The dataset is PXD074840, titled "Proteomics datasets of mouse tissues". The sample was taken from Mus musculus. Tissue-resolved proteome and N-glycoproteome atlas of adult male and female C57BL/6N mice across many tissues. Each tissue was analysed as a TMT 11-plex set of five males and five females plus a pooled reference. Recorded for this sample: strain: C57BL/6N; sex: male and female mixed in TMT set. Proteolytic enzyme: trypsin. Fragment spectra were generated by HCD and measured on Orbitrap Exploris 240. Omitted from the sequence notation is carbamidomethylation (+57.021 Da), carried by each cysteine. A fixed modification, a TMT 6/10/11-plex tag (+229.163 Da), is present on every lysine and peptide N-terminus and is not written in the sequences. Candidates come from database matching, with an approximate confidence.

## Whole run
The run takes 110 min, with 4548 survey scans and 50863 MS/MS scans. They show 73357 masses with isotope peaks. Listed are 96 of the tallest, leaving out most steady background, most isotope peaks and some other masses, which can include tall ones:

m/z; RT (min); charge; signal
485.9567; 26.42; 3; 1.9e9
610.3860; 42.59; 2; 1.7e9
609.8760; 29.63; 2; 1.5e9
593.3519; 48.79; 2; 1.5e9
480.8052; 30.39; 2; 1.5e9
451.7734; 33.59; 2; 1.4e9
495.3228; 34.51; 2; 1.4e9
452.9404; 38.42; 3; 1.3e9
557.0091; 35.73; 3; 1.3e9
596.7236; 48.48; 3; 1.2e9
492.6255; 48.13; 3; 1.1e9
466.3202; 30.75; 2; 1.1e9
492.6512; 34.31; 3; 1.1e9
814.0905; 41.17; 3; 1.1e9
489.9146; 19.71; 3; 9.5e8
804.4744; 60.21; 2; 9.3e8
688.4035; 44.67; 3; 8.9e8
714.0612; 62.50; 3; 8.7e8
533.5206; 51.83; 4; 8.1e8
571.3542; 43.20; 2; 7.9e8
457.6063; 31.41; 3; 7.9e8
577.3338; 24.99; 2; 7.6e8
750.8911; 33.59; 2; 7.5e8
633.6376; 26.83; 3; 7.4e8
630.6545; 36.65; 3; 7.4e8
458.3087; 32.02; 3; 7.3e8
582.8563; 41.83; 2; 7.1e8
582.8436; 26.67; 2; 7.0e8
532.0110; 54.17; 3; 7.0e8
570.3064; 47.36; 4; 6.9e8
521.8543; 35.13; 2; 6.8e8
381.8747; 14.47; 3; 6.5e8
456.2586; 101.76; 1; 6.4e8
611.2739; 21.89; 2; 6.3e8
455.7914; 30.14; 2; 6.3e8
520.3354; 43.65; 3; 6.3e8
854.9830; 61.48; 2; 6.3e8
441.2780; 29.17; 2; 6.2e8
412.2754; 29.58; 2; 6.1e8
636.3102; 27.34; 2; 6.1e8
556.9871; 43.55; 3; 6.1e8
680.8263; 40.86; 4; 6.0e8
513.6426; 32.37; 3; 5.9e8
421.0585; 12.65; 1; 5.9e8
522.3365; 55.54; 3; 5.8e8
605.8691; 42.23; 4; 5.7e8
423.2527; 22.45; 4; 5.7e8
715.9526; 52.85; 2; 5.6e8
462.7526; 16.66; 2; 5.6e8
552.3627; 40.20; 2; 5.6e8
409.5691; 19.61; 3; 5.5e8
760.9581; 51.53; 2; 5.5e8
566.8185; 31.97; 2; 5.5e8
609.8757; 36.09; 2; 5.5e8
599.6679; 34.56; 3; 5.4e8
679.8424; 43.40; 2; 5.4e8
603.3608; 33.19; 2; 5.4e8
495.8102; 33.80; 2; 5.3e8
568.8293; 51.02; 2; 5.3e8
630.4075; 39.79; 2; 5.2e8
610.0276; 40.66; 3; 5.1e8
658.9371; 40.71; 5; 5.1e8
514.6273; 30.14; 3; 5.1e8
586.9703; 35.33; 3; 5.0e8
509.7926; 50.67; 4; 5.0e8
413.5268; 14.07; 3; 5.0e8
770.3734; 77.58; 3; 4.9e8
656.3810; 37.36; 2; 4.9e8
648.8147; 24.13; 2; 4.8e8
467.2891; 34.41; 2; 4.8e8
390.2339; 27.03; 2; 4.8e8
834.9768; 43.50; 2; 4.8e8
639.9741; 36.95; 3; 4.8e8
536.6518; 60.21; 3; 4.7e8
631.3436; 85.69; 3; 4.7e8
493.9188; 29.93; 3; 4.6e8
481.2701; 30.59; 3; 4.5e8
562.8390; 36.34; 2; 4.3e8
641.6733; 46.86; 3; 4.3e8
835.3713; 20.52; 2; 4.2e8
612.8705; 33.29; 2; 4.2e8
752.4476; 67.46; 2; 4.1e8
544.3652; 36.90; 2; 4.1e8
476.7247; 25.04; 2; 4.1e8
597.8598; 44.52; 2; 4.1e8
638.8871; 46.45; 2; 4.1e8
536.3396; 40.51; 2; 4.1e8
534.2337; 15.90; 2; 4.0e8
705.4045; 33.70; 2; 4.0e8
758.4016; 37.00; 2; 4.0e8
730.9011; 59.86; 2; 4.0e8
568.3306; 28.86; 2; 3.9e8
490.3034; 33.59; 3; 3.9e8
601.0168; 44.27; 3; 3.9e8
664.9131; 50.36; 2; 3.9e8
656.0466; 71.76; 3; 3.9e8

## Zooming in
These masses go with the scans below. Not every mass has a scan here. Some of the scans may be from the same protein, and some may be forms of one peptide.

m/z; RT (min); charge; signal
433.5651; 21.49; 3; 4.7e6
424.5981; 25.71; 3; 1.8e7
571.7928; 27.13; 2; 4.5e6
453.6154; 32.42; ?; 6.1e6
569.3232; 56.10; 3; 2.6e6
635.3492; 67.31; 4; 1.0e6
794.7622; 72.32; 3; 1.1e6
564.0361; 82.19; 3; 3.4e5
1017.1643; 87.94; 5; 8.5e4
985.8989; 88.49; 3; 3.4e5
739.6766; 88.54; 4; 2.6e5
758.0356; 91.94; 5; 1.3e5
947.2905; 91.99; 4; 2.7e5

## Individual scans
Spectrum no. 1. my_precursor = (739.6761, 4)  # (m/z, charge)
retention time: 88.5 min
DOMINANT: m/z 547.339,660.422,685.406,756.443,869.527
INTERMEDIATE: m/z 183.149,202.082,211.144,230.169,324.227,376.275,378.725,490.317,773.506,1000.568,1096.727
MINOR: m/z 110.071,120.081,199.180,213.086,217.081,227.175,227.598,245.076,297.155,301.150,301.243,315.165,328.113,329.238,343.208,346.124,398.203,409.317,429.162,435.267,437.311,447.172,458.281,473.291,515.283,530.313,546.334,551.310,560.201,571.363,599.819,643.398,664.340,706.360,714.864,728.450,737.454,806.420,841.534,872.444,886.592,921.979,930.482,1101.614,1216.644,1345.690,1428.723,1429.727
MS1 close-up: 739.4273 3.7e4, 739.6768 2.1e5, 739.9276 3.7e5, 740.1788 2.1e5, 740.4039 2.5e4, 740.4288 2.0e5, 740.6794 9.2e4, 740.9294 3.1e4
Interpreted peaks:
y1 +K	376.275
y2 +N	490.317
y3 +G	547.339
y4 +L	660.422
y5 +I	773.506
y6 +L	886.592
y8 +PI	1096.727
b1 +V	329.238
b2 +E	458.281
b3 +L	571.363
b4 +N	685.406
b5 +A	756.443
b6 +L	869.527
b7 +M	1000.568
b8 +T	1101.614
b9 +D	1216.644
b10 +E	1345.690
y2-NH3	473.291
y3-NH3	530.313
y4-NH3	643.398
b11-H2O	1428.723
a1	301.243
a5	728.450
a6	841.534
int(PI-CO)	183.149
int(IL-CO)	199.180
int(SN)	202.082
int(PI)	211.144
int(TD)	217.081
int(IL)	227.175
int(DE)	245.076
int(ISN-H2O)	297.155
int(SNV)	301.150
int(ISN)	315.165
int(PIL)	324.227
int(TDE-H2O)	328.113
int(TDE)	346.124
int(SNVP)	398.203
int(PILI)	437.311
int(TDET)	447.172
tag ion	230.169
b11-H2O 13C	1429.727
Peptide: VELNALMTDETISNVPILILGNK (confidence 99%)

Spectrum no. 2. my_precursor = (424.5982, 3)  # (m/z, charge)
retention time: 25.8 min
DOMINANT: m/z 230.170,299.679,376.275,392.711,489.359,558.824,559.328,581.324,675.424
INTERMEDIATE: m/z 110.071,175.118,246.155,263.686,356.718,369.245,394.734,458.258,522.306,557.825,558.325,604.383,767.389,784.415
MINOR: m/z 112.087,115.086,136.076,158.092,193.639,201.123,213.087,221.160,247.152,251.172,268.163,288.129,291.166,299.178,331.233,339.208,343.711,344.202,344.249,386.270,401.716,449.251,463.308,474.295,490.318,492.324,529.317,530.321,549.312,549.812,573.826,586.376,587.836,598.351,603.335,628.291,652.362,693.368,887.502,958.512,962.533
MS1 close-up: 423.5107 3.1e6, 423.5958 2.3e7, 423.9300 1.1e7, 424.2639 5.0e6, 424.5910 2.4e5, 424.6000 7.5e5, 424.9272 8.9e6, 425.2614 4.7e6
Interpreted peaks: no assignments
Peptide: unidentified

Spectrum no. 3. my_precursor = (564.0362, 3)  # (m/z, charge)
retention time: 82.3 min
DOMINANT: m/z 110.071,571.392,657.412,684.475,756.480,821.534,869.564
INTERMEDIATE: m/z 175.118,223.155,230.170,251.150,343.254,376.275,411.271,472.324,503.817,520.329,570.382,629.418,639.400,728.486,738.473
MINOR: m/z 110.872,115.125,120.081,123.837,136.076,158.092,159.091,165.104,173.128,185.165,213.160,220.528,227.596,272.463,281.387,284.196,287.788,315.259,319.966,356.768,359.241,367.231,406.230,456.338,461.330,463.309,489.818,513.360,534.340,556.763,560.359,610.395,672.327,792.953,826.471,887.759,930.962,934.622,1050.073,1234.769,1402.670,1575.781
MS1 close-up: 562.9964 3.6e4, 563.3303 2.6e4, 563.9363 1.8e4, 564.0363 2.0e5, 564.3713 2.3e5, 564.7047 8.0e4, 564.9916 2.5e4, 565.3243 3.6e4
Interpreted peaks:
y1 +R	175.118
y3 +AL	359.241
y4 +L	472.324
y5 +V	571.392
y6 +L	684.475
y7 +H	821.534
y7^2+	411.271
y8 +L	934.622
y12	1234.769
b1 +I	343.254
b2 +L	456.338
b3 +G	513.360
b4 +G	570.382
b5 +S	657.412
b6 +V	756.480
b7 +L	869.564
b8^2+ +H	503.817
b9^2+ +L	560.359
y1-NH3	158.092
b5-H2O	639.400
b6-H2O	738.473
a1	315.259
a5	629.418
a6	728.486
int(VL-CO)	185.165
int(VL)	213.160
int(LH-CO)	223.155
int(LH)	251.150
int(VLA)	284.196
Imm-H	110.071
tag ion	230.170
Peptide: ILGGSVLHLVLALR (confidence 99%)

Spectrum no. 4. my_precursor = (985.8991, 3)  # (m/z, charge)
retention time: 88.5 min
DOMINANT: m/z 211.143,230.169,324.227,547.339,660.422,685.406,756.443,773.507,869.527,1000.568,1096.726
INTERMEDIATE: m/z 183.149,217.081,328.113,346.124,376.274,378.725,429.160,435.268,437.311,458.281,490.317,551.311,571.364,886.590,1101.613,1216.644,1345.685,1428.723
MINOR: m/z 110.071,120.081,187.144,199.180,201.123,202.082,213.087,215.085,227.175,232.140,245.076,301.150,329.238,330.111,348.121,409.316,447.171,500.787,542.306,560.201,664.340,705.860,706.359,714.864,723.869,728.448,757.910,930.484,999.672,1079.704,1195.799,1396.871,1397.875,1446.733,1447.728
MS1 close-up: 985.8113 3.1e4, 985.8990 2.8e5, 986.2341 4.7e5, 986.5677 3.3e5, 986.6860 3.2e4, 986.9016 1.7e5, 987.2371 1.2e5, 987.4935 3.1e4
Same neutral mass as scan 1, at another charge and at about the same time. Shared peaks include scan 1's b10, y1, y2, y3, y4, y5, y6 and y8.
Interpreted peaks:
y1 +K	376.274
y2 +N	490.317
y3 +G	547.339
y4 +L	660.422
y5 +I	773.507
y6 +L	886.590
y7 +I	999.672
y8 +P	1096.726
y9 +V	1195.799
y11 +SN	1396.871
b1 +V	329.238
b2 +E	458.281
b3 +L	571.364
b4 +N	685.406
b5 +A	756.443
b6 +L	869.527
b7 +M	1000.568
b8 +T	1101.613
b9 +D	1216.644
b10 +E	1345.685
b11 +T	1446.733
y8-NH3	1079.704
b11-H2O	1428.723
a5	728.448
int(PI-CO)	183.149
int(IL-CO)	199.180
int(IS)	201.123
int(SN)	202.082
int(PI)	211.143
int(TD)	217.081
int(IL)	227.175
int(DE)	245.076
int(SNV)	301.150
int(PIL)	324.227
int(TDE-H2O)	328.113
int(MTD-H2O)	330.111
int(TDE)	346.124
int(MTD)	348.121
int(PILI)	437.311
int(TDET)	447.171
tag ion	230.169
y11 13C	1397.875
b11 13C	1447.728
Peptide: VELNALMTDETISNVPILILGNK (confidence 99%)

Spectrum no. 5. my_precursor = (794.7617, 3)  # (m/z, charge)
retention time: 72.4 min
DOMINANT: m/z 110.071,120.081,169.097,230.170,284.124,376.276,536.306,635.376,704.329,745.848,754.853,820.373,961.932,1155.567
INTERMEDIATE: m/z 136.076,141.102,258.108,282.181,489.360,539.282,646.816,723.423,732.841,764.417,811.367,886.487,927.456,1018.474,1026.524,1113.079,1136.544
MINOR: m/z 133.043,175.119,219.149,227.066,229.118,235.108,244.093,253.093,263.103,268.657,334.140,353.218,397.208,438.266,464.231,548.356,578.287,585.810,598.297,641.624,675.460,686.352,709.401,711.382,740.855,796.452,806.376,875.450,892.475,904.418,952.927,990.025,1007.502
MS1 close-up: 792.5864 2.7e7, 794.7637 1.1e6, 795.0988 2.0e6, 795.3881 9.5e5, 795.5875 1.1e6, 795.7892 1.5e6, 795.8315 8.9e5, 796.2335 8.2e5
Interpreted peaks:
y1 +K	376.276
y2 +L	489.360
y4 +SV	675.460
b8^2+	585.810
b5-NH3	796.452
Imm-F	120.081
Imm-C(cam)	133.043
tag ion	230.170
Peptide: ELNARPMEVFMCSVLK (confidence 90%)
Apparently also in the isolation window: AHCLSEVEHDTM(ox)PADLPAIAADFVEDQEVCK, charge 5, m/z 795.18; its peaks: b2 438.266, y2 536.306, b3 598.297, y3 635.376, b4 711.382, y4 764.417, y5 892.475, b6 927.456, y6 1007.502, b7 1026.524, y7 1136.544, b8 1155.567

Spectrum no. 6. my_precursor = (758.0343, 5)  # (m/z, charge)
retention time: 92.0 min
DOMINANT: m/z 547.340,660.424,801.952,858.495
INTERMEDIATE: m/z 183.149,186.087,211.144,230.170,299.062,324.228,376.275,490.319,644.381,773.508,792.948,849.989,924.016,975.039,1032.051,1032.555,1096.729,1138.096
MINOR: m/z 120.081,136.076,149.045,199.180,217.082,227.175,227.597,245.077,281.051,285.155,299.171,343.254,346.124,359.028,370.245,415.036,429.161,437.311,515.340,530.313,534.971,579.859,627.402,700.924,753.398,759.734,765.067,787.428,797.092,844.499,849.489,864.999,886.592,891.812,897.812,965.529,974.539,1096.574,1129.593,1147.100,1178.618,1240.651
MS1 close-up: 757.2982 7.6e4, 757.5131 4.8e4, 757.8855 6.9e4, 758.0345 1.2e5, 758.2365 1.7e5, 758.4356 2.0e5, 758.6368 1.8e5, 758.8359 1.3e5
Interpreted peaks:
y1 +K	376.275
y2 +N	490.319
y3 +G	547.340
y4 +L	660.424
y5 +I	773.508
y6 +L	886.592
y8 +PI	1096.729
b1 +L	343.254
b5^2+	515.340
b6^2+ +E	579.859
b7^2+ +E	644.381
b8^2+ +L	700.924
b10^2+ +DS	801.952
b11^2+ +L	858.495
b12^2+ +M	924.016
b13^2+ +T	974.539
b14^2+ +D	1032.051
b15^2+ +E	1096.574
b16^2+ +T	1147.100
y3-NH3	530.313
b10-H2O^2+	792.948
b11-H2O^2+	849.489
b11-NH3^2+	849.989
b13-H2O^2+	965.529
b16-H2O^2+	1138.096
int(PI-CO)	183.149
int(AN)	186.087
int(IL-CO)	199.180
int(PI)	211.144
int(ES)	217.082
int(IL)	227.175
int(DE)	245.077
int(ANV)	285.155
int(IAN)	299.171
int(PIL)	324.228
int(TDE)	346.124
int(PILI)	437.311
tag ion	230.170
b13^2+ 13C	975.039
b14^2+ 13C	1032.555
Peptide: LLESKEELDSLMTDETIANVPILILGNK (confidence 99%)

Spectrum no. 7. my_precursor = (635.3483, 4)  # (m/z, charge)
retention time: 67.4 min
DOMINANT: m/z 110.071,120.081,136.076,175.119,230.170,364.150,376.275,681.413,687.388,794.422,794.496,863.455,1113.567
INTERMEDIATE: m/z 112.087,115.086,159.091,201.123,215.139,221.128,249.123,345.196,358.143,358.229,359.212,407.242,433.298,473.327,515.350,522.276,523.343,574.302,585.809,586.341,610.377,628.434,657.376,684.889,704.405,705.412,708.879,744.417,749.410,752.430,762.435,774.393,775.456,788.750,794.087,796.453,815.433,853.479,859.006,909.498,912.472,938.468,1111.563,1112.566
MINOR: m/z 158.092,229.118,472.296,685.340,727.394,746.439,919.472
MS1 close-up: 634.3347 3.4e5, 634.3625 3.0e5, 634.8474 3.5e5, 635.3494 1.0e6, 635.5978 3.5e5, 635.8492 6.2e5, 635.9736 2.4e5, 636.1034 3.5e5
Interpreted peaks:
y1 +R	175.119
y9^2+	684.889
y10^2+ +E	749.410
y12^2+ +PM	863.455
y16^3+	727.394
b1 +E	359.212
b2 +L	472.296
b3 +N	586.341
b4 +A	657.376
b5^2+ +R	407.242
b8^2+ +PME	585.809
b10^2+ +VF	708.879
b11^2+ +M	774.393
y1-NH3	158.092
y2-NH3	515.350
y3-NH3	628.434
b5-NH3	796.453
int(PME)	358.143
Imm-R-NH3	112.087
Imm-F	120.081
tag ion	230.170
Peptide: ELNARPMEVFMCSVLKR (confidence 99%)

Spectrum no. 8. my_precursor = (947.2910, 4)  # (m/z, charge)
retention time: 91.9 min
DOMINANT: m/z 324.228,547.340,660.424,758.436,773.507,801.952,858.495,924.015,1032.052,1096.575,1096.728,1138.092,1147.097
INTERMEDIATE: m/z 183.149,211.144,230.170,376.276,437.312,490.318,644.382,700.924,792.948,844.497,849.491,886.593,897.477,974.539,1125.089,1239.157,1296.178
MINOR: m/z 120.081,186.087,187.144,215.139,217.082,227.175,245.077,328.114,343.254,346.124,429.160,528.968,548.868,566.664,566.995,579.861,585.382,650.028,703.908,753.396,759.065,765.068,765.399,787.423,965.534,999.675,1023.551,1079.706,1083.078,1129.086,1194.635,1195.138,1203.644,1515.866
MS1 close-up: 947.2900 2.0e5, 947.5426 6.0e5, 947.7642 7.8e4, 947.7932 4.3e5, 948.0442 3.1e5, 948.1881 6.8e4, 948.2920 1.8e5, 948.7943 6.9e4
The same neutral mass as scan 6, in a different charge state and at about the same time. Recurring here: that scan's b16^2+, y1, y2, y3, y4, y5, y6 and y8.
Interpreted peaks:
y1 +K	376.276
y2 +N	490.318
y3 +G	547.340
y4 +L	660.424
y5 +I	773.507
y6 +L	886.593
y7 +I	999.675
y8 +P	1096.728
y8^2+	548.868
b1 +L	343.254
b3 +LE	585.382
b6^2+ +SKE	579.861
b7^2+ +E	644.382
b8^2+ +L	700.924
b9 +D	1515.866
b9^2+	758.436
b10^2+ +S	801.952
b11^2+ +L	858.495
b12^2+ +M	924.015
b13^2+ +T	974.539
b14^2+ +D	1032.052
b15^2+ +E	1096.575
b16^2+ +T	1147.097
b17^2+ +I	1203.644
b18^2+ +A	1239.157
b19^2+ +N	1296.178
y8-NH3	1079.706
b10-H2O^2+	792.948
b11-H2O^2+	849.491
b13-H2O^2+	965.534
b16-H2O^2+	1138.092
b17-H2O^2+	1194.635
int(PI-CO)	183.149
int(AN)	186.087
int(TI-CO)	187.144
int(PI)	211.144
int(TI)	215.139
int(ES)	217.082
int(IL)	227.175
int(DE)	245.077
int(PIL)	324.228
int(TDE-H2O)	328.114
int(TDE)	346.124
int(PILI)	437.312
tag ion	230.170
b17-H2O^2+ 13C	1195.138
Peptide: LLESKEELDSLMTDETIANVPILILGNK (confidence 99%)

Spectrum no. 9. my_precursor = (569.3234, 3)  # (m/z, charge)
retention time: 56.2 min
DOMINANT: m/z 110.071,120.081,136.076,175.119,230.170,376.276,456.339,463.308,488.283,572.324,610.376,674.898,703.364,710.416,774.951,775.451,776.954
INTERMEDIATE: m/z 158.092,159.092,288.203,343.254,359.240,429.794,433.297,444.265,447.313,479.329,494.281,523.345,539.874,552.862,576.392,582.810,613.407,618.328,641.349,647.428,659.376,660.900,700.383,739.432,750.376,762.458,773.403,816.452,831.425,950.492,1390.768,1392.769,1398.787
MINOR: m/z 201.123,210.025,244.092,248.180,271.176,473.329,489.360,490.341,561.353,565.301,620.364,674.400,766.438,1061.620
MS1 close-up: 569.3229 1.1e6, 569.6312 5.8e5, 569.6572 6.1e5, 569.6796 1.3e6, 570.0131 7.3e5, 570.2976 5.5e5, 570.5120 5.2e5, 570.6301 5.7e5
Interpreted peaks:
y1 +K	376.276
y2 +S	463.308
y3 +I	576.392
y4 +A	647.428
y5 +D	762.458
b2 +DV	444.265
b3 +Q	572.324
b4 +M	703.364
b5 +L	816.452
tag ion	230.170
Peptide: DVQMLQDAISK (confidence 99%)

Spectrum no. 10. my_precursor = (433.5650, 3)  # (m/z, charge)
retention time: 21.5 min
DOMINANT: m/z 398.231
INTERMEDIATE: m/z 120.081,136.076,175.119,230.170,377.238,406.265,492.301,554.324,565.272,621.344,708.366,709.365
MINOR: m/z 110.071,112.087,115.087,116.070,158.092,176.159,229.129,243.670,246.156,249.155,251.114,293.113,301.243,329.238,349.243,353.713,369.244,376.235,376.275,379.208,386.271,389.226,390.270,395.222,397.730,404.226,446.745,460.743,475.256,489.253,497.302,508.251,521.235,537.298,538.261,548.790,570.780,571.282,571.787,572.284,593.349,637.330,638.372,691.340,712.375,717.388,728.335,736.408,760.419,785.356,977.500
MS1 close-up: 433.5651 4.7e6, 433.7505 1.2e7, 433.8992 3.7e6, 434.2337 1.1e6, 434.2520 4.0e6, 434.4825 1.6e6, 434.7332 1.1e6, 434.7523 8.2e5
Interpreted peaks:
y1 +R	175.119
y3 +GF	379.208
y4 +E	508.251
y5 +G	565.272
y6 +Y	728.335
y7 +G	785.356
b1 +R	386.271
b6^2+	460.743
b7 +G	977.500
b7^2+	489.253
y1-NH3	158.092
b2-NH3	497.302
b2-NH3^2+	249.155
b3-NH3	554.324
b4-NH3	717.388
Imm-R-NH3	112.087
Imm-F	120.081
Imm-Y	136.076
tag ion	230.170
Peptide: RQGYGEGFR (confidence 99%)

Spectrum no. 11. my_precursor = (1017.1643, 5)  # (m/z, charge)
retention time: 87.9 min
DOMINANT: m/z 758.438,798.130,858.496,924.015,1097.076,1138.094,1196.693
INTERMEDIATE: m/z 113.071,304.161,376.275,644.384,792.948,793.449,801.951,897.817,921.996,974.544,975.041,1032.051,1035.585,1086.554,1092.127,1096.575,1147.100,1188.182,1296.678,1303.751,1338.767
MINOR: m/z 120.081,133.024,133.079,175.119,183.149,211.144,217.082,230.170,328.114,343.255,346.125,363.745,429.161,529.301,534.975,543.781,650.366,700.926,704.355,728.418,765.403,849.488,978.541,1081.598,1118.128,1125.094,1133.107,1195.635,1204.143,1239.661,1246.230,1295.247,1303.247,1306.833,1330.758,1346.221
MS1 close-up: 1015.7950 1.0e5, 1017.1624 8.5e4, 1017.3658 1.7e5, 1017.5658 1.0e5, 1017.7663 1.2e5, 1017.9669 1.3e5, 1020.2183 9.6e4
Relative to scan 6, the neutral mass is about 1295.65 Da heavier. Recurring here: that scan's b8^2+, b10^2+, b11^2+, b12^2+, b13^2+, b14^2+, b15^2+ and b16^2+.
Interpreted peaks:
y1 +R	175.119
y2 +E	304.161
y6	704.355
y9 +RPE	1086.554
y9^2+	543.781
y14^2+	921.996
y15^2+ +L	978.541
y19^2+	1196.693
y19^3+	798.130
y20^2+ +V	1246.230
y21^2+ +N	1303.247
y22^2+ +A	1338.767
b1 +L	343.255
b7^2+	644.384
b8^2+ +L	700.926
b9^2+ +D	758.438
b10^2+ +S	801.951
b11^2+ +L	858.496
b12^2+ +M	924.015
b13^2+ +T	974.544
b14^2+ +D	1032.051
b15^2+ +E	1096.575
b16^2+ +T	1147.100
y19-NH3^2+	1188.182
b10-H2O^2+	792.948
b11-H2O^2+	849.488
b16-H2O^2+	1138.094
int(PI-CO)	183.149
int(PI)	211.144
int(ES)	217.082
int(TDE-H2O)	328.114
int(TDE)	346.125
tag ion	230.170
b10-H2O^2+ 13C	793.449
b13^2+ 13C	975.041
b15^2+ 13C	1097.076
y21^2+ 13C	1303.751
Peptide: LLESKEELDSLMTDETIANVPILILGNKIDRPEAISEER (confidence 99%)

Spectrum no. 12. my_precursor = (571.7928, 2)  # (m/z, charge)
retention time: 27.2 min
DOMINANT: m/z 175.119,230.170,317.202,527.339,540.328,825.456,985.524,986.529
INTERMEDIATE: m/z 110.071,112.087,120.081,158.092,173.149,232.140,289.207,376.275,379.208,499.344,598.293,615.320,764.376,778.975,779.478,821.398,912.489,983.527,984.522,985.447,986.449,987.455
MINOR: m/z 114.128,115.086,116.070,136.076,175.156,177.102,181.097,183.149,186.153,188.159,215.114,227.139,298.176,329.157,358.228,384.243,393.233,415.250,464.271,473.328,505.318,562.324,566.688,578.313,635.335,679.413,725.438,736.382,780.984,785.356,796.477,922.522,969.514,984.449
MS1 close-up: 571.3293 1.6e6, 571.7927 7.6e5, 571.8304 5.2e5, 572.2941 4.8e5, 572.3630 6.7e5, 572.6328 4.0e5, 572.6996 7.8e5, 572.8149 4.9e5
Compared with scan 10, the neutral mass is about 156.10 Da lighter. Recurring here: scan 10's y1, y3 and y7. Moved by the same mass: scan 10's b7 to 821.398 (b6 here).
Interpreted peaks:
y1 +R	175.119
y3 +GF	379.208
y7	785.356
b1 +Q	358.228
b2 +G	415.250
b3 +Y	578.313
b4 +G	635.335
b5 +E	764.376
b6 +G	821.398
y1-NH3	158.092
a5	736.382
Imm-R-NH3	112.087
Imm-F	120.081
Imm-Y	136.076
tag ion	230.170
Peptide: QGYGEGFR (confidence 99%)

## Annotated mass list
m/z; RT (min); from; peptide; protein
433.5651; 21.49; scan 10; RQGYGEGFR; Sar1b (or a close relative)
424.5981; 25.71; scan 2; unknown; -
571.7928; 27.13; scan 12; QGYGEGFR; Sar1b (or a close relative)
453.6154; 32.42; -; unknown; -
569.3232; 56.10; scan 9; DVQMLQDAISK; Cdc37
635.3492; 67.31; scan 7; ELNARPMEVFMCSVLKR; a variant or close relative of Sar1b
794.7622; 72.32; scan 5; ELNARPMEVFMCSVLK; a variant or close relative of Sar1b
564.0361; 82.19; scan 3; ILGGSVLHLVLALR; Nedd8
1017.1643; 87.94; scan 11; LLESKEELDSLMTDETIANVPILILGNKIDRPEAISEER; Sar1b
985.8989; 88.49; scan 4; VELNALMTDETISNVPILILGNK; a variant or close relative of Sar1b
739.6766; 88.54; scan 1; VELNALMTDETISNVPILILGNK; a variant or close relative of Sar1b
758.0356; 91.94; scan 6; LLESKEELDSLMTDETIANVPILILGNK; Sar1b
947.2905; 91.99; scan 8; LLESKEELDSLMTDETIANVPILILGNK; Sar1b

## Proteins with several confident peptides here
- Scans 1, 4, 5, 6, 7, 8, 10, 11 and 12: 7 peptides of Small COPII coat GTPase SAR1B (Sar1b, Q9CQC9) or of its close relatives.